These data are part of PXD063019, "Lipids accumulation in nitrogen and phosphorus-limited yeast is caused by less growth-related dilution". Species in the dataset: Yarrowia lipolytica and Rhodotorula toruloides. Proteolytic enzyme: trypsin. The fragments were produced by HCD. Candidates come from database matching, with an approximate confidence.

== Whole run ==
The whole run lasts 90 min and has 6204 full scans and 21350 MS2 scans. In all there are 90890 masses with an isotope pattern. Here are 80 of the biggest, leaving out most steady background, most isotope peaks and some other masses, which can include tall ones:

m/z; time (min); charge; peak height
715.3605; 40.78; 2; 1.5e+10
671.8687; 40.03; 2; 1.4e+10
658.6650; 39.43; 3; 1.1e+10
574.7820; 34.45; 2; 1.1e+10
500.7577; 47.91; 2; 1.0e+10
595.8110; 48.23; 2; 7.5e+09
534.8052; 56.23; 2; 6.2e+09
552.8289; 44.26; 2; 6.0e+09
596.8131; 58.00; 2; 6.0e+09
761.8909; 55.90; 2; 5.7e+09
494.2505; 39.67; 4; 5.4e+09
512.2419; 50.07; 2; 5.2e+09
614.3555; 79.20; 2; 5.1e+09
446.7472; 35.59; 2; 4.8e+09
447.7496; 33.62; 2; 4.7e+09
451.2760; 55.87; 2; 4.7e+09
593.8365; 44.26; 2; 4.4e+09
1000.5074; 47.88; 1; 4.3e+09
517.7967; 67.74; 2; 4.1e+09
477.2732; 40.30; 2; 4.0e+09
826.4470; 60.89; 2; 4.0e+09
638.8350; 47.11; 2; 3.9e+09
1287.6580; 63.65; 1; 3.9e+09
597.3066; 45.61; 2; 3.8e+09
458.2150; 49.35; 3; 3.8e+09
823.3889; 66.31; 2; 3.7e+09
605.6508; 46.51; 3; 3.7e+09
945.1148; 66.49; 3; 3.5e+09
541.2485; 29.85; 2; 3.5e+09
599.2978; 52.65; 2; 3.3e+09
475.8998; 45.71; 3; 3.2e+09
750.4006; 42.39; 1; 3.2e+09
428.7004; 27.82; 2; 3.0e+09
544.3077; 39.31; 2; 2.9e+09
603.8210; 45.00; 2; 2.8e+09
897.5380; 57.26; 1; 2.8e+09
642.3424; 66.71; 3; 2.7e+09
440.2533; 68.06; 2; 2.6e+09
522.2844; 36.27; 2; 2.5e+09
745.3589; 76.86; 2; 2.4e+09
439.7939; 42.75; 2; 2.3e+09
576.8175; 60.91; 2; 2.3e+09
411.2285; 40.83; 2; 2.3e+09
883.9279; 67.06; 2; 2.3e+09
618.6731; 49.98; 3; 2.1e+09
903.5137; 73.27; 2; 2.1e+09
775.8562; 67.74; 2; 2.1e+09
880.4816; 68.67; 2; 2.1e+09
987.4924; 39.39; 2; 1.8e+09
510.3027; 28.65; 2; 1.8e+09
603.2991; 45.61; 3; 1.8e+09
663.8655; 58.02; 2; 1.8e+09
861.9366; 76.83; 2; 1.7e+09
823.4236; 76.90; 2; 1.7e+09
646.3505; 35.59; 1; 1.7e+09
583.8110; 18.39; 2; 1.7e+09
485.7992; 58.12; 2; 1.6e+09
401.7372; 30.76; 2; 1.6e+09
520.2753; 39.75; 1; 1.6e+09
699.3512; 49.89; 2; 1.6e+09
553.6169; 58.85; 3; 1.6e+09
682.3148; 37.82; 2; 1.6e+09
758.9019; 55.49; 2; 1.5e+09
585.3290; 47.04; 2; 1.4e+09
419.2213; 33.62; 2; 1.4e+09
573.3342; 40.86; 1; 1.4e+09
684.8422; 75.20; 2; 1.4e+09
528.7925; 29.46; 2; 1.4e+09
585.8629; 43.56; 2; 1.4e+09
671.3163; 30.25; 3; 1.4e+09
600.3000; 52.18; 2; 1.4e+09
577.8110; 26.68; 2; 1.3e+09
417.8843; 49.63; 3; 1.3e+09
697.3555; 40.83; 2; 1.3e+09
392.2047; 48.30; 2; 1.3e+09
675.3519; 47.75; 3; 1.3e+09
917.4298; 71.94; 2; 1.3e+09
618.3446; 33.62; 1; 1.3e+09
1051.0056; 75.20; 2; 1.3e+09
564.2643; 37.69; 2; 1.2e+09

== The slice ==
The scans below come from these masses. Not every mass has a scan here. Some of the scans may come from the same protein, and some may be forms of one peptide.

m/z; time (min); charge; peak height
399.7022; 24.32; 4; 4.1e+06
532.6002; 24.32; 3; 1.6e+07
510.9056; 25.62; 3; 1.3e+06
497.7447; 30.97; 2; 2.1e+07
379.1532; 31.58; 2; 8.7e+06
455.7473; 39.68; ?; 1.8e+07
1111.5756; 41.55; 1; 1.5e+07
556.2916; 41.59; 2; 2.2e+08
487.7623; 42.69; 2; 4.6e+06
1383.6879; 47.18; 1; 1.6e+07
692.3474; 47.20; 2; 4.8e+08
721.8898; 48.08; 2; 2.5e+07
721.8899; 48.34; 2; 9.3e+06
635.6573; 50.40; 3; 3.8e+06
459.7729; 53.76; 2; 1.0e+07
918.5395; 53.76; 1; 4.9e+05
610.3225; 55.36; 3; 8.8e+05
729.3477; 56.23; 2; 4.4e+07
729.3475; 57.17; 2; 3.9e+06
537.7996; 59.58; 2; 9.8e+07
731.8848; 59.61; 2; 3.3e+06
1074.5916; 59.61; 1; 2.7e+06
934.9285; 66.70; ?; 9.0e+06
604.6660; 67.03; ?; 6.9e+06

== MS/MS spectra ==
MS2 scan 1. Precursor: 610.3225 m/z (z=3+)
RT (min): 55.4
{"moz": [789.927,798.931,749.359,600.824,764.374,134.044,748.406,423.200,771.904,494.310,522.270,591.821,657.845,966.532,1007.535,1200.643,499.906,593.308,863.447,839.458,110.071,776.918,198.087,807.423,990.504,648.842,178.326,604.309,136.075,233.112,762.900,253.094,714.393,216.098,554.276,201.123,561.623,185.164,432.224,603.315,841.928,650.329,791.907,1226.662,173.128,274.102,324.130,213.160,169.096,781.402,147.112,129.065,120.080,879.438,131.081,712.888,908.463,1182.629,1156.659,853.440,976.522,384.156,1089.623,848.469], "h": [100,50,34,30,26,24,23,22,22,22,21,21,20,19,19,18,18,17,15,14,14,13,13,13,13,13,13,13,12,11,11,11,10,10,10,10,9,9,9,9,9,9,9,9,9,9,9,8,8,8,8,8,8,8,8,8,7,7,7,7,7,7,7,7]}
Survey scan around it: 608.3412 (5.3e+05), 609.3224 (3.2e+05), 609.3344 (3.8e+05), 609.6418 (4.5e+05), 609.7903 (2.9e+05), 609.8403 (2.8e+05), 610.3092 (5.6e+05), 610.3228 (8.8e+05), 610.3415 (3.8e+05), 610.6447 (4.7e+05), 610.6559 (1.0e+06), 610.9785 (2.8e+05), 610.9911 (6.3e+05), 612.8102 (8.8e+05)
Peptide: HDAVVAGNVLIHPTATVD [0.50] / HDAVVAGNVIIHPTATVD [0.50]
Source protein: mannose-1-phosphate guanylyltransferase (FGENESH: predicted gene_6.417, A0A061AYE4)
Fragment ions (first sequence): 134.044 y1; 233.112 y2; 853.440 y8; 966.532 y9; 253.094 b2; 324.130 b3; 423.200 b4; 522.270 b5; 593.308 b6; 650.329 b7; 764.374 b8; 863.447 b9; 432.224 b9²⁺; 976.522 b10; 1089.623 b11; 1226.662 b12; 712.888 b14²⁺; 748.406 b15²⁺; 798.931 b16²⁺; 848.469 b17²⁺; 789.927 b16-H2O²⁺; 839.458 b17-H2O²⁺; 129.065 AG internal; 173.128 TV-CO internal; 185.164 VL-CO internal; 201.123 TV internal; 213.160 VL internal; 110.071 imm. H

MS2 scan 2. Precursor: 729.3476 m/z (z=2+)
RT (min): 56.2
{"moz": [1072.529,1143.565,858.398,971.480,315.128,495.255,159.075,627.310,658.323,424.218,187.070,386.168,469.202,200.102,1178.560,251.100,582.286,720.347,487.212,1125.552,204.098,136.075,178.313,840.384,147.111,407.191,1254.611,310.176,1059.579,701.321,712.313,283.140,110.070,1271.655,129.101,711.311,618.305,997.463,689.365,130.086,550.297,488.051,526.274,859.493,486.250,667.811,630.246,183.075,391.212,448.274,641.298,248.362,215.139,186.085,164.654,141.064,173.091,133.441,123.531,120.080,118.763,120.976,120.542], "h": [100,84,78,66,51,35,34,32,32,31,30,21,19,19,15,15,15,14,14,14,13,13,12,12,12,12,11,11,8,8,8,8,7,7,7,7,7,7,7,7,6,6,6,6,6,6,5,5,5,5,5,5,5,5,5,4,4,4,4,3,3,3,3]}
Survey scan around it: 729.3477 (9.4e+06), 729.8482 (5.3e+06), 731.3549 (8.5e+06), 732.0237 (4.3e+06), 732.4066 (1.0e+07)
Peptide: DAQATLEAYANYK [0.99]
Source protein: SART-1 protein (FGENESH: predicted gene_16.133, A0A0K3CVB0)
Fragment ions: 147.111 y1; 310.176 y2; 424.218 y3; 495.255 y4; 658.323 y5; 858.398 y7; 971.480 y8; 1072.529 y9; 1143.565 y10; 187.070 b2; 315.128 b3; 386.168 b4; 487.212 b5; 129.101 y1-H2O; 130.086 y1-NH3; 407.191 y3-NH3; 641.298 y5-NH3; 840.384 y7-H2O; 1125.552 y10-H2O; 1254.611 y11-NH3; 627.310 y11-H2O²⁺; 469.202 b5-H2O; 582.286 b6-H2O; 712.313 b7-NH3; 159.075 a2; 720.347 precursor-H2O²⁺; 173.091 AT internal; 186.085 AN internal; 200.102 AQ internal; 215.139 TL internal; 136.075 imm. Y

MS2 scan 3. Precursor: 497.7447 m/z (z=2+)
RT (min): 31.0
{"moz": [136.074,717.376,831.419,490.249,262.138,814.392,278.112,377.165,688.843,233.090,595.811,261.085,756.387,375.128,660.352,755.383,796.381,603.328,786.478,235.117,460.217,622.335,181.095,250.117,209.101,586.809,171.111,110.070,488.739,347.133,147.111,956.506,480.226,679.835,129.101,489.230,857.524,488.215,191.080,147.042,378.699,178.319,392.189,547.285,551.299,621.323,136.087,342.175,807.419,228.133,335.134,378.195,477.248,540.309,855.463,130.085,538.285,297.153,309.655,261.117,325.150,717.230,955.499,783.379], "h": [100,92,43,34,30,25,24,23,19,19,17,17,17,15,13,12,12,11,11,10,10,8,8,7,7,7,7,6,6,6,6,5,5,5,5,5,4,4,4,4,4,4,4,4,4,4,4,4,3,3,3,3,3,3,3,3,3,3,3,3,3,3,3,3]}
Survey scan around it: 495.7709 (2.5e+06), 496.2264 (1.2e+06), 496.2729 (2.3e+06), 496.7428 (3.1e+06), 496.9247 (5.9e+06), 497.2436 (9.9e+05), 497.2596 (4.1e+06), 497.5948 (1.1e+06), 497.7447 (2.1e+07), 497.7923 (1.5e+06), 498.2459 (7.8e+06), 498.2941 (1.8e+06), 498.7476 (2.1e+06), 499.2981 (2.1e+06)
Peptide: YNGGIIDDK [0.99]
Source protein: Cohesin-associated protein Pds5 (AAT19DRAFT_9437, A0A2T0A261)
Fragment ions: 147.111 y1; 262.138 y2; 377.165 y3; 490.249 y4; 603.328 y5; 660.352 y6; 717.376 y7; 831.419 y8; 278.112 b2; 335.134 b3; 129.101 y1-H2O; 130.085 y1-NH3; 814.392 y8-NH3; 261.085 b2-NH3; 375.128 b4-NH3; 488.215 b5-NH3; 250.117 a2; 488.739 precursor-H2O²⁺; 489.230 precursor-NH3²⁺; 171.111 GI internal; 228.133 GGI internal; 342.175 NGGI internal; 136.074 imm. Y

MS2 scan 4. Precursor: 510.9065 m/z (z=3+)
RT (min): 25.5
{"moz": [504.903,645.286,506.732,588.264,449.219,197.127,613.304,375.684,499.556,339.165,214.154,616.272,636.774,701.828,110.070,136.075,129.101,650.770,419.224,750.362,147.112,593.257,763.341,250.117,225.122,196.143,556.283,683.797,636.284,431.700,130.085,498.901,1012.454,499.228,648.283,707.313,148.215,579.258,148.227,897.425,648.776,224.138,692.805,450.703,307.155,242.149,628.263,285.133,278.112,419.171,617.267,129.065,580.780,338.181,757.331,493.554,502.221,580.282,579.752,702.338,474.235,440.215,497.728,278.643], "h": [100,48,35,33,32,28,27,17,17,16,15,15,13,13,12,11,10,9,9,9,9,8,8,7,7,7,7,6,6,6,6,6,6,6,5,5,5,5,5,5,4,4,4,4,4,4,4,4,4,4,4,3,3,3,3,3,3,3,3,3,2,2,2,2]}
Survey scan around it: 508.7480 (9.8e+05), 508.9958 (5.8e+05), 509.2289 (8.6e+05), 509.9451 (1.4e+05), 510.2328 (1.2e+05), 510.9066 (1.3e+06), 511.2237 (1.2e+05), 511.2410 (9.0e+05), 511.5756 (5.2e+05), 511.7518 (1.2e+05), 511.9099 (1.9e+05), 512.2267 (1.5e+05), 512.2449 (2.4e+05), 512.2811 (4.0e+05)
Peptide: QLNYDFHGHGSGAK [0.99]
Source protein: SART-1 protein (FGENESH: predicted gene_16.133, A0A0K3CVB0)
Fragment ions: 147.112 y1; 419.224 y5; 556.283 y6; 278.643 y6²⁺; 613.304 y7; 307.155 y7²⁺; 750.362 y8; 375.684 y8²⁺; 897.425 y9; 449.219 y9²⁺; 1012.454 y10; 506.732 y10²⁺; 588.264 y11²⁺; 645.286 y12²⁺; 701.828 y13²⁺; 242.149 b2; 692.805 b13²⁺; 129.101 y1-H2O; 130.085 y1-NH3; 440.215 y9-H2O²⁺; 497.728 y10-H2O²⁺; 579.258 y11-H2O²⁺; 579.752 y11-NH3²⁺; 636.284 y12-H2O²⁺; 636.774 y12-NH3²⁺; 224.138 b2-H2O; 225.122 b2-NH3; 338.181 b3-H2O; 339.165 b3-NH3; 616.272 b5-H2O; 763.341 b6-H2O; 450.703 b7-H2O²⁺; 648.283 b12-H2O²⁺; 648.776 b12-NH3²⁺; 683.797 b13-H2O²⁺; 214.154 a2; 504.903 precursor-H2O³⁺; 129.065 GA internal; 250.117 NY-CO internal; 278.112 NY internal; 285.133 FH internal; 110.070 imm. H; 136.075 imm. Y

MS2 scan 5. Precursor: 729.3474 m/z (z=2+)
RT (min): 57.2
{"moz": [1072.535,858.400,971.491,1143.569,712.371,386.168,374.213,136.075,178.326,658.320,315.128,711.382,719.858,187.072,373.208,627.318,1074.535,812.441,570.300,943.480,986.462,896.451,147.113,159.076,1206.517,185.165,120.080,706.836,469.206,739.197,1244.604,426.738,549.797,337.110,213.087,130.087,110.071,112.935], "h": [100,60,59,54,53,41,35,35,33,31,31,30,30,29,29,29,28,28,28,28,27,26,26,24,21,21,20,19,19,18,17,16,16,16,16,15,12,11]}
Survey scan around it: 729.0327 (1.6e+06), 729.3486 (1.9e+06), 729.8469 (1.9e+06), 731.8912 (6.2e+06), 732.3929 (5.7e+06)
Same precursor as scan 2. The peaks in common include scan 2's b3, b4, y1, y5, y7, y8, y9 and y10.
Peptide: DAQATLEAYANYK [0.99]
Source protein: SART-1 protein (FGENESH: predicted gene_16.133, A0A0K3CVB0)
Fragment ions: 147.113 y1; 658.320 y5; 858.400 y7; 971.491 y8; 1072.535 y9; 1143.569 y10; 187.072 b2; 315.128 b3; 386.168 b4; 130.087 y1-NH3; 627.318 y11-H2O²⁺; 469.206 b5-H2O; 159.076 a2; 136.075 imm. Y

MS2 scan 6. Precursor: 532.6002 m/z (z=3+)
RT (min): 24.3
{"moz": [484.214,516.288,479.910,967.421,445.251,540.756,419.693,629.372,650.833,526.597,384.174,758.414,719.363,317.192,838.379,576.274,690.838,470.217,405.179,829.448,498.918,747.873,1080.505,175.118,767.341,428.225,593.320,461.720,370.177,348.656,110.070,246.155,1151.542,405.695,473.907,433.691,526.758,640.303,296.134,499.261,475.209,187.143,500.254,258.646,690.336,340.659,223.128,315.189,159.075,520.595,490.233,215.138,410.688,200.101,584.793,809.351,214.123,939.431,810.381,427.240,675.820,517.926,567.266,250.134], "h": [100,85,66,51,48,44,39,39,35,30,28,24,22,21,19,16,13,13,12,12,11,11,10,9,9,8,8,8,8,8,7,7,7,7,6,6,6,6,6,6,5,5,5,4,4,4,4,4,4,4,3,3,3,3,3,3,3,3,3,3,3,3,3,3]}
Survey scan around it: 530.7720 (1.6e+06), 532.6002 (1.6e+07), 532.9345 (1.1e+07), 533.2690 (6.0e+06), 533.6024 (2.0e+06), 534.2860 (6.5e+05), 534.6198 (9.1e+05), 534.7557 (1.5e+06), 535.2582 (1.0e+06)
Peptide: TGHDREAAELAQAAR [0.99]
Source protein: Cohesin-associated protein Pds5 (AAT19DRAFT_9437, A0A2T0A261)
Fragment ions: 175.118 y1; 246.155 y2; 317.192 y3; 445.251 y4; 223.128 y4²⁺; 516.288 y5; 258.646 y5²⁺; 629.372 y6; 315.189 y6²⁺; 758.414 y7; 829.448 y8; 593.320 y11²⁺; 650.833 y12²⁺; 719.363 y13²⁺; 479.910 y13³⁺; 747.873 y14²⁺; 498.918 y14³⁺; 159.075 b2; 296.134 b3; 567.266 b5; 348.656 b6²⁺; 767.341 b7; 384.174 b7²⁺; 838.379 b8; 419.693 b8²⁺; 967.421 b9; 484.214 b9²⁺; 1080.505 b10; 540.756 b10²⁺; 1151.542 b11; 576.274 b11²⁺; 640.303 b12²⁺; 675.820 b13²⁺; 427.240 y4-H2O; 428.225 y4-NH3; 499.261 y5-NH3; 250.134 y5-NH3²⁺; 410.688 b8-H2O²⁺; 475.209 b9-H2O²⁺; 810.381 a8; 939.431 a9; 526.597 precursor-H2O³⁺; 200.101 AQ internal; 110.070 imm. H

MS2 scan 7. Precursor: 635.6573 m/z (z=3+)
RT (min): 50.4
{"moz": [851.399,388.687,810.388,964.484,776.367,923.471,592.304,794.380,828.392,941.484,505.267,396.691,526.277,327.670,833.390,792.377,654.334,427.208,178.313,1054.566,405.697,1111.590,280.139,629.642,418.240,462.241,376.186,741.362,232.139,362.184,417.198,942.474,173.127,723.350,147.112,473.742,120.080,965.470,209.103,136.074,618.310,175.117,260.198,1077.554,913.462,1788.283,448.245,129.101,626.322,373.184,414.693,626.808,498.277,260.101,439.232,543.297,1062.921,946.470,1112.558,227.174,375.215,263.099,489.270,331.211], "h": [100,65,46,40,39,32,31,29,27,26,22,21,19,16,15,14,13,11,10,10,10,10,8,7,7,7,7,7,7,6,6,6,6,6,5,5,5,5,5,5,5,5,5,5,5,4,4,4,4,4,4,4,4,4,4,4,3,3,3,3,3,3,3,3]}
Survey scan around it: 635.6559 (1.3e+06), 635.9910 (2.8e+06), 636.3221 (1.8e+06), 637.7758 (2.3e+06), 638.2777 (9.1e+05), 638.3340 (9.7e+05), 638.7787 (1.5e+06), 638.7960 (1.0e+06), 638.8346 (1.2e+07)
Peptide: AHAFVQSSIIGW(+15.99)SSSVGR [0.90]
Source protein: mannose-1-phosphate guanylyltransferase (FGENESH: predicted gene_6.417, A0A061AYE4)
Fragment ions: 175.117 y1; 232.139 y2; 331.211 y3; 418.240 y4; 505.267 y5; 592.304 y6; 794.380 y7; 851.399 y8; 964.484 y9; 1077.554 y10; 626.322 y12²⁺; 209.103 b2; 280.139 b3; 427.208 b4; 526.277 b5; 654.334 b6; 327.670 b6²⁺; 741.362 b7; 828.392 b8; 941.484 b9; 1054.566 b10; 1111.590 b11; 776.367 y7-H2O; 388.687 y7-H2O²⁺; 833.390 y8-H2O; 417.198 y8-H2O²⁺; 946.470 y9-H2O; 473.742 y9-H2O²⁺; 723.350 b7-H2O; 362.184 b7-H2O²⁺; 810.388 b8-H2O; 405.697 b8-H2O²⁺; 923.471 b9-H2O; 462.241 b9-H2O²⁺; 498.277 a5; 227.174 II internal; 260.101 GW(+15.99) internal; 373.184 IGW(+15.99) internal; 120.080 imm. F

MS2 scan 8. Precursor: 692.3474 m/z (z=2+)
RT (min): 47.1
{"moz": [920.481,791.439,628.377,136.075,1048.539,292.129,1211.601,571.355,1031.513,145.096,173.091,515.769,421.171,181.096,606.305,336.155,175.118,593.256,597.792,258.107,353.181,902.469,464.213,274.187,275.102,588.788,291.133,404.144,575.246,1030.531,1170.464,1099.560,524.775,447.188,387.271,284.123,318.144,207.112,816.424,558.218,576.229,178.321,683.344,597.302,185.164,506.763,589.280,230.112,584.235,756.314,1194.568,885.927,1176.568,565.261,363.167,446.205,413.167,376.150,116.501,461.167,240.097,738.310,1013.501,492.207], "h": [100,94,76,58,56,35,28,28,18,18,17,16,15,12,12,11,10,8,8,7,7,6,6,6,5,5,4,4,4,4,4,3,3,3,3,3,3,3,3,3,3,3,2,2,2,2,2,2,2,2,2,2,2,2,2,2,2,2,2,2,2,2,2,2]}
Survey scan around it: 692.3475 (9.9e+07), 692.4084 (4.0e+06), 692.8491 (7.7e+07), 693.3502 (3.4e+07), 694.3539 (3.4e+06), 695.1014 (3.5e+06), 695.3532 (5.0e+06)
Peptide: TAYQEYGPSLVR [0.99]
Source protein: RHTO0S03e00914g1_1 (RHTO0S_03e00914g, A0A061ALA4)
Fragment ions: 175.118 y1; 274.187 y2; 387.271 y3; 571.355 y5; 628.377 y6; 791.439 y7; 920.481 y8; 1048.539 y9; 524.775 y9²⁺; 1211.601 y10; 606.305 y10²⁺; 173.091 b2; 336.155 b3; 464.213 b4; 593.256 b5; 756.314 b6; 902.469 y8-H2O; 1030.531 y9-H2O; 1031.513 y9-NH3; 515.769 y9-H2O²⁺; 1194.568 y10-NH3; 597.302 y10-H2O²⁺; 597.792 y10-NH3²⁺; 318.144 b3-H2O; 446.205 b4-H2O; 447.188 b4-NH3; 575.246 b5-H2O; 576.229 b5-NH3; 738.310 b6-H2O; 145.096 a2; 565.261 a5; 683.344 precursor-H2O²⁺; 230.112 QE-CO internal; 240.097 QE-H2O internal; 258.107 QE internal; 292.129 YQ internal; 363.167 AYQ internal; 421.171 YQE internal; 492.207 AYQE internal; 584.235 YQEY internal; 136.075 imm. Y

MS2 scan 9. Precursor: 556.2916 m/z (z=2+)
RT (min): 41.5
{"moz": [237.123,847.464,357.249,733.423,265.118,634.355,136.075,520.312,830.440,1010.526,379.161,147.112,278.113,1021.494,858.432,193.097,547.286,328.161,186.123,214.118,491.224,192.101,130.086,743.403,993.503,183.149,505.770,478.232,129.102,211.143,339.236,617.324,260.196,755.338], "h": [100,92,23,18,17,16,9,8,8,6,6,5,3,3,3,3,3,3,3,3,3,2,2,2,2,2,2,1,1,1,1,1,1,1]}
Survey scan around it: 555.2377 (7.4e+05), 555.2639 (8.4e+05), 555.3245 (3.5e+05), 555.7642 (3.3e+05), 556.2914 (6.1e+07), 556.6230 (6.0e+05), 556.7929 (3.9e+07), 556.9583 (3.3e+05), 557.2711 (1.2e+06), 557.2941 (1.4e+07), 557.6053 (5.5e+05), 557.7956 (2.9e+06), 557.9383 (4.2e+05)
Peptide: TYNVNYPIK [0.99]
Source protein: RHTO0S03e00914g1_1 (RHTO0S_03e00914g, A0A061ALA4)
Fragment ions: 147.112 y1; 260.196 y2; 357.249 y3; 520.312 y4; 634.355 y5; 733.423 y6; 847.464 y7; 1010.526 y8; 505.770 y8²⁺; 265.118 b2; 379.161 b3; 478.232 b4; 755.338 b6; 129.102 y1-H2O; 130.086 y1-NH3; 339.236 y3-H2O; 617.324 y5-NH3; 830.440 y7-NH3; 993.503 y8-NH3; 237.123 a2; 547.286 precursor-H2O²⁺; 183.149 PI-CO internal; 186.123 NV-CO internal; 211.143 PI internal; 214.118 NV internal; 278.113 YN internal; 328.161 NVN internal; 491.224 YNVN internal; 136.075 imm. Y

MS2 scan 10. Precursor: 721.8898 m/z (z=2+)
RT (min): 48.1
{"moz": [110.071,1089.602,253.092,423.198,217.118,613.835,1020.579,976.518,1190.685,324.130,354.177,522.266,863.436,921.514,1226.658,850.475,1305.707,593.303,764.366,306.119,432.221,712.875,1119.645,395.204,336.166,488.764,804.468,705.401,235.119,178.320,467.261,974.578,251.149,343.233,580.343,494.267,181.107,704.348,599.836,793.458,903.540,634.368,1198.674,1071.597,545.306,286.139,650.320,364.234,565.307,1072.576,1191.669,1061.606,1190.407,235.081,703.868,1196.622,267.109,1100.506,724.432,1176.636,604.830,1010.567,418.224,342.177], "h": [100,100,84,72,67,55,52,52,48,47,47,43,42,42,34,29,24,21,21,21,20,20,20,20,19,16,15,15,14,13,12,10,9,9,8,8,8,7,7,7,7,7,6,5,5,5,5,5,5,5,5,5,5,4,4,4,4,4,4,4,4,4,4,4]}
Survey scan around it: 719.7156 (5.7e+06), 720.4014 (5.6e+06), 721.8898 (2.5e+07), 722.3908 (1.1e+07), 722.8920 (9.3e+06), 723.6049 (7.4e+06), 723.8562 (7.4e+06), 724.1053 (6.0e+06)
Peptide: HDAVVAGNVLIHPT [0.50] / HDAVVAGNVIIHPT [0.50]
Source protein: mannose-1-phosphate guanylyltransferase (FGENESH: predicted gene_6.417, A0A061AYE4)
Fragment ions (first sequence): 217.118 y2; 354.177 y3; 467.261 y4; 580.343 y5; 793.458 y7; 850.475 y8; 921.514 y9; 1020.579 y10; 1119.645 y11; 1190.685 y12; 1305.707 y13; 253.092 b2; 324.130 b3; 423.198 b4; 522.266 b5; 593.303 b6; 650.320 b7; 764.366 b8; 863.436 b9; 432.221 b9²⁺; 976.518 b10; 488.764 b10²⁺; 1089.602 b11; 545.306 b11²⁺; 1226.658 b12; 613.835 b12²⁺; 336.166 y3-H2O; 235.081 b2-H2O; 306.119 b3-H2O; 1071.597 b11-H2O; 1072.576 b11-NH3; 604.830 b12-H2O²⁺; 395.204 a4; 494.267 a5; 565.307 a6; 1061.606 a11; 1198.674 a12; 235.119 HP internal; 251.149 IH internal; 286.139 DAV internal; 342.177 VAGN internal; 364.234 LIH internal; 110.071 imm. H

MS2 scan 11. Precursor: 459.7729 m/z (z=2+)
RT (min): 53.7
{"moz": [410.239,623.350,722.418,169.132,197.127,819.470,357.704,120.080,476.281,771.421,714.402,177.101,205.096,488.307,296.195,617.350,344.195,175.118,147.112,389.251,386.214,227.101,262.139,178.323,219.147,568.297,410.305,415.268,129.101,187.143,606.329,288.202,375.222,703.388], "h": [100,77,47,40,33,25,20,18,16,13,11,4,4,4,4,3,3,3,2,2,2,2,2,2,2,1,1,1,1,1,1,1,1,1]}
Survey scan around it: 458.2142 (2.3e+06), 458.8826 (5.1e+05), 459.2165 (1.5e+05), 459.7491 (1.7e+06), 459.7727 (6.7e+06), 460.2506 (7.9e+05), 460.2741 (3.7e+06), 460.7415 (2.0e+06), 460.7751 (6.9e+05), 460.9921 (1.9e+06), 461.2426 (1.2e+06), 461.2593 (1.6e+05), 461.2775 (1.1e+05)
Peptide: VPVFSTLR [0.99]
Source protein: BY PROTMAP: gi|472587970|gb|EMS25466.1| a-pheromone processing metallopeptidase ste23 [Rhodosporidium toruloides NP11] gi|647401526|emb|CDR47827.1| RHTO0S15e02498g1_1 [Rhodosporidium toruloides] (FGENESH: predicted gene_7.431, A0A0K3CI54)
Fragment ions: 175.118 y1; 288.202 y2; 389.251 y3; 476.281 y4; 623.350 y5; 722.418 y6; 819.470 y7; 410.239 y7²⁺; 197.127 b2; 296.195 b3; 169.132 a2; 344.195 PVF internal; 120.080 imm. F
Probably co-isolated: FGPELLDK (2+), giving 147.112 y1; 205.096 b2; 262.139 y2; 375.222 y3; 488.307 y4; 617.350 y5; 714.402 y6; 771.421 y7

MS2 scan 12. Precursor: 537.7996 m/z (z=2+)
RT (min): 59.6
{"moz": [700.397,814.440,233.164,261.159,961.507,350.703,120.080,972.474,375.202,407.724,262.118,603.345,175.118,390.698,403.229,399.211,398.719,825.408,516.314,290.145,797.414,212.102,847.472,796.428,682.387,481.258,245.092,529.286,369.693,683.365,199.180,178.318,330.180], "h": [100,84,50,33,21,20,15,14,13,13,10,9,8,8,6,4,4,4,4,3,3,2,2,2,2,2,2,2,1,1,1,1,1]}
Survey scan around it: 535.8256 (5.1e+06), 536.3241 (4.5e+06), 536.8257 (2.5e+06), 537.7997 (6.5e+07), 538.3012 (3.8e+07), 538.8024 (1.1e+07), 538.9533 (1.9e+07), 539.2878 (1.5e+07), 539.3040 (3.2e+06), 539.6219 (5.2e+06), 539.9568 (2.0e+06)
Peptide: IFNPSILDR [0.99]
Source protein: mannose-1-phosphate guanylyltransferase (FGENESH: predicted gene_6.417, A0A061AYE4)
Fragment ions: 175.118 y1; 290.145 y2; 403.229 y3; 516.314 y4; 603.345 y5; 700.397 y6; 350.703 y6²⁺; 814.440 y7; 407.724 y7²⁺; 961.507 y8; 481.258 y8²⁺; 261.159 b2; 375.202 b3; 682.387 y6-H2O; 683.365 y6-NH3; 796.428 y7-H2O; 797.414 y7-NH3; 398.719 y7-H2O²⁺; 399.211 y7-NH3²⁺; 233.164 a2; 529.286 precursor-NH3²⁺; 212.102 NP internal; 262.118 FN internal; 120.080 imm. F

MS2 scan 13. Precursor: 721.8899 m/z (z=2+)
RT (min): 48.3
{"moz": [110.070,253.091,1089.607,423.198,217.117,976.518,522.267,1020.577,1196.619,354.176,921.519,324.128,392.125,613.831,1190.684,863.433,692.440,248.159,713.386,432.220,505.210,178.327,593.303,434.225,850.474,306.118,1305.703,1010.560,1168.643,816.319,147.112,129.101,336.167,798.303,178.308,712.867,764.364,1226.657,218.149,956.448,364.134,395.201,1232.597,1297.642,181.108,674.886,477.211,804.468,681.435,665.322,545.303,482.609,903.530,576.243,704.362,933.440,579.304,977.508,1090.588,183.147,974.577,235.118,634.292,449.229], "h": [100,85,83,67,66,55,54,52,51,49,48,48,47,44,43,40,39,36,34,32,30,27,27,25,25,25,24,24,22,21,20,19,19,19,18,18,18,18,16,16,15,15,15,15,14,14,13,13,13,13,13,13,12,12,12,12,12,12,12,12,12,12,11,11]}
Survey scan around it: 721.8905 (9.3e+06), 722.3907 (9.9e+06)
Peptide: HDAVVAGNVLIHPT [0.50] / HDAVVAGNVIIHPT [0.50]
Source protein: mannose-1-phosphate guanylyltransferase (FGENESH: predicted gene_6.417, A0A061AYE4)
Fragment ions (first sequence): 217.117 y2; 354.176 y3; 850.474 y8; 921.519 y9; 1020.577 y10; 1190.684 y12; 1305.703 y13; 253.091 b2; 324.128 b3; 423.198 b4; 522.267 b5; 593.303 b6; 764.364 b8; 863.433 b9; 432.220 b9²⁺; 976.518 b10; 1089.607 b11; 545.303 b11²⁺; 1226.657 b12; 613.831 b12²⁺; 336.167 y3-H2O; 306.118 b3-H2O; 395.201 a4; 235.118 HP internal; 110.070 imm. H

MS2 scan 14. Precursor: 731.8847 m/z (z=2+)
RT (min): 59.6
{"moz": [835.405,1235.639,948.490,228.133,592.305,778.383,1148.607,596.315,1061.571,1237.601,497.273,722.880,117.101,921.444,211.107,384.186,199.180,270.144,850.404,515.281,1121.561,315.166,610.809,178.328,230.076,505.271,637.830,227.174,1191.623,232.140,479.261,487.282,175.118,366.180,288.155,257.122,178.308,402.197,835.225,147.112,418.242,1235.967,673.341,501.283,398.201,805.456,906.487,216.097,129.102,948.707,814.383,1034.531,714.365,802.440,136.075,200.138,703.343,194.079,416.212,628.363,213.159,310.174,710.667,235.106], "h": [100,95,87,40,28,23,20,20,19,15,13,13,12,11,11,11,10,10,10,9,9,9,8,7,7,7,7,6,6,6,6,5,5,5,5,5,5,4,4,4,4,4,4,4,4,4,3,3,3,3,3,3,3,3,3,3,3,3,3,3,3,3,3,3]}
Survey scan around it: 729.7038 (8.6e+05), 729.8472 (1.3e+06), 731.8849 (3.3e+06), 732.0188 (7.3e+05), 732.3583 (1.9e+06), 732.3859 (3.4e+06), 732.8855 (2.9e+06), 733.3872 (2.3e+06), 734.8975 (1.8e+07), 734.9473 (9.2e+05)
Compared with scan 7, the neutral mass is about 442.20 Da lighter. Recurring here: that scan's y1, y2, y4, y5 and y6.
Peptide: VQSSIIGWSSSVGR [0.99]
Source protein: mannose-1-phosphate guanylyltransferase (FGENESH: predicted gene_6.417, A0A061AYE4)
Fragment ions: 175.118 y1; 232.140 y2; 418.242 y4; 505.271 y5; 592.305 y6; 778.383 y7; 835.405 y8; 948.490 y9; 1061.571 y10; 1148.607 y11; 1235.639 y12; 228.133 b2; 315.166 b3; 402.197 b4; 515.281 b5; 628.363 b6; 673.341 y13-H2O²⁺; 211.107 b2-NH3; 384.186 b4-H2O; 497.273 b5-H2O; 200.138 a2; 722.880 precursor-H2O²⁺; 199.180 II-CO internal; 216.097 QS internal; 227.174 II internal; 270.144 SSI-H2O internal; 288.155 SSI internal; 416.212 QSSI internal

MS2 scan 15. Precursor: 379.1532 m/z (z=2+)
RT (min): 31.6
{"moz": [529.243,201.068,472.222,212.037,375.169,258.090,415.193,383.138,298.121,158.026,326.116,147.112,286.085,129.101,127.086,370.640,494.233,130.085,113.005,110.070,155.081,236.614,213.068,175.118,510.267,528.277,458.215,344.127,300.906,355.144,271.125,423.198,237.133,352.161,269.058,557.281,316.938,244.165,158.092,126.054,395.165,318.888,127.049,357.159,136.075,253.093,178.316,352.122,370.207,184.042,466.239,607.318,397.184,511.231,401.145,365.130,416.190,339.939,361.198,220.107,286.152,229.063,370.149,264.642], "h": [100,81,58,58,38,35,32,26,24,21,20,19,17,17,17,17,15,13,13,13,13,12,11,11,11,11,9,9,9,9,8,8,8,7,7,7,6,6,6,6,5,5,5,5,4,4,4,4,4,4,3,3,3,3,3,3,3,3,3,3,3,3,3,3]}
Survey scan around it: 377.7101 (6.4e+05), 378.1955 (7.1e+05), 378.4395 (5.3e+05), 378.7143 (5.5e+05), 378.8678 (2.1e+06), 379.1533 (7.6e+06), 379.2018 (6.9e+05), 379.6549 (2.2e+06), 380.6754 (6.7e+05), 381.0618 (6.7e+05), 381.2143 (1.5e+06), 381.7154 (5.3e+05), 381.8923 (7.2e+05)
Peptide: no peptide assigned

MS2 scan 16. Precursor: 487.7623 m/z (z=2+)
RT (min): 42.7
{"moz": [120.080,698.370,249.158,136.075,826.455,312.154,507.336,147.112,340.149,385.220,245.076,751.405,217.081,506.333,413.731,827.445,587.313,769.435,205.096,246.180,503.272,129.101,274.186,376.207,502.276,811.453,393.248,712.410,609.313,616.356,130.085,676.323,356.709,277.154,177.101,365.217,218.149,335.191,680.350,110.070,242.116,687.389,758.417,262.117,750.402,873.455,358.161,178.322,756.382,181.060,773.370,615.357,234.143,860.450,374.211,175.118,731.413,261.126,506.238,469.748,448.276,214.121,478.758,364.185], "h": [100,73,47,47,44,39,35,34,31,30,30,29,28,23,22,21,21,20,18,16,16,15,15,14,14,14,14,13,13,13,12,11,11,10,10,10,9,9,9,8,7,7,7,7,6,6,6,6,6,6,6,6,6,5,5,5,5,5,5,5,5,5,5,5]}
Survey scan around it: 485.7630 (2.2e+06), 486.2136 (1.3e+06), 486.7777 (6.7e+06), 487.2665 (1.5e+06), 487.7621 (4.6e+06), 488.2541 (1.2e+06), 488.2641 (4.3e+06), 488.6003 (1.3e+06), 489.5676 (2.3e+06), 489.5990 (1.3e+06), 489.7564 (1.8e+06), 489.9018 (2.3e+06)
Peptide: YLSYLTSK [0.98]
Source protein: mannose-1-phosphate guanylyltransferase (FGENESH: predicted gene_6.417, A0A061AYE4)
Fragment ions: 147.112 y1; 234.143 y2; 335.191 y3; 448.276 y4; 698.370 y6; 811.453 y7; 277.154 b2; 364.185 b3; 129.101 y1-H2O; 130.085 y1-NH3; 249.158 a2; 478.758 precursor-H2O²⁺; 136.075 imm. Y
Probably co-isolated: FGGPLHFAK (2+), giving 205.096 b2; 218.149 y2; 262.117 b3; 365.217 y3; 502.276 y4; 609.313 b6; 615.357 y5; 712.410 y6; 756.382 b7; 769.435 y7; 826.455 y8

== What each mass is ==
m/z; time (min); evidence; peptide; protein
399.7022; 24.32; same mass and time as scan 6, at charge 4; TGHDREAAELAQAAR; Cohesin-associated protein Pds5 (A0A2T0A261)
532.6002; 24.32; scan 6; TGHDREAAELAQAAR; Cohesin-associated protein Pds5 (A0A2T0A261)
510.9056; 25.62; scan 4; QLNYDFHGHGSGAK; SART-1 protein (A0A0K3CVB0)
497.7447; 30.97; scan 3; YNGGIIDDK; Cohesin-associated protein Pds5 (A0A2T0A261)
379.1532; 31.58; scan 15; unlabelled; -
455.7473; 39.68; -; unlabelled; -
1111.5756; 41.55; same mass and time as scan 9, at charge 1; TYNVNYPIK; RHTO0S03e00914g1_1 (A0A061ALA4)
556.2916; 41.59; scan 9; TYNVNYPIK; RHTO0S03e00914g1_1 (A0A061ALA4)
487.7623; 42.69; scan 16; YLSYLTSK; mannose-1-phosphate guanylyltransferase (A0A061AYE4)
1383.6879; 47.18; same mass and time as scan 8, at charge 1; TAYQEYGPSLVR; RHTO0S03e00914g1_1 (A0A061ALA4)
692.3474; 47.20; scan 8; TAYQEYGPSLVR; RHTO0S03e00914g1_1 (A0A061ALA4)
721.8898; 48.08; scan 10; HDAVVAGNVLIHPT (I or L uncertain); mannose-1-phosphate guanylyltransferase (A0A061AYE4)
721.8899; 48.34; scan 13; HDAVVAGNVLIHPT (I or L uncertain); mannose-1-phosphate guanylyltransferase (A0A061AYE4)
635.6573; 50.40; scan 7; AHAFVQSSIIGW(+15.99)SSSVGR; mannose-1-phosphate guanylyltransferase (A0A061AYE4)
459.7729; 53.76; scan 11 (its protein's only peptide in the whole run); VPVFSTLR; BY PROTMAP: gi|472587970|gb|EMS25466.1| a-pheromone processing metallopeptidase ste23 [Rhodosporidium toruloides NP11] gi|647401526|emb|CDR47827.1| RHTO0S15e02498g1_1 [Rhodosporidium toruloides] (A0A0K3CI54) (rests on one peptide)
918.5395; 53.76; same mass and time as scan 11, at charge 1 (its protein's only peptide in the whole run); VPVFSTLR; BY PROTMAP: gi|472587970|gb|EMS25466.1| a-pheromone processing metallopeptidase ste23 [Rhodosporidium toruloides NP11] gi|647401526|emb|CDR47827.1| RHTO0S15e02498g1_1 [Rhodosporidium toruloides] (A0A0K3CI54) (rests on one peptide)
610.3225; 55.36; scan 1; HDAVVAGNVLIHPTATVD (I or L uncertain); mannose-1-phosphate guanylyltransferase (A0A061AYE4)
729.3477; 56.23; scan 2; DAQATLEAYANYK; SART-1 protein (A0A0K3CVB0)
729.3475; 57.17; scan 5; DAQATLEAYANYK; SART-1 protein (A0A0K3CVB0)
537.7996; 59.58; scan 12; IFNPSILDR; mannose-1-phosphate guanylyltransferase (A0A061AYE4)
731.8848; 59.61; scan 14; VQSSIIGWSSSVGR; mannose-1-phosphate guanylyltransferase (A0A061AYE4)
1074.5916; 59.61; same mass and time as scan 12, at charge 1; IFNPSILDR; mannose-1-phosphate guanylyltransferase (A0A061AYE4)
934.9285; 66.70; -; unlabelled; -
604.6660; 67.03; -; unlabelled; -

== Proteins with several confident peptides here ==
- Scans 1, 7, 10, 12, 13, 14 and 16: 6 peptides of mannose-1-phosphate guanylyltransferase (FGENESH: predicted gene_6.417, A0A061AYE4). These scans cover residues 181-189, 236-243, 254-271 and 307-324 of its 368 residues.
- Scans 2, 4 and 5: 2 peptides of SART-1 protein (FGENESH: predicted gene_16.133, A0A0K3CVB0). These scans cover residues 663-675 and 698-711 of its 893 residues.
- Scans 3 and 6: 2 peptides of Cohesin-associated protein Pds5 (AAT19DRAFT_9437, A0A2T0A261). These scans cover residues 602-610 and 741-755 of its 1466 residues.
- Scans 8 and 9: 2 peptides of RHTO0S03e00914g1_1 (RHTO0S_03e00914g, A0A061ALA4). These scans cover residues 86-94 and 414-425 of its 435 residues.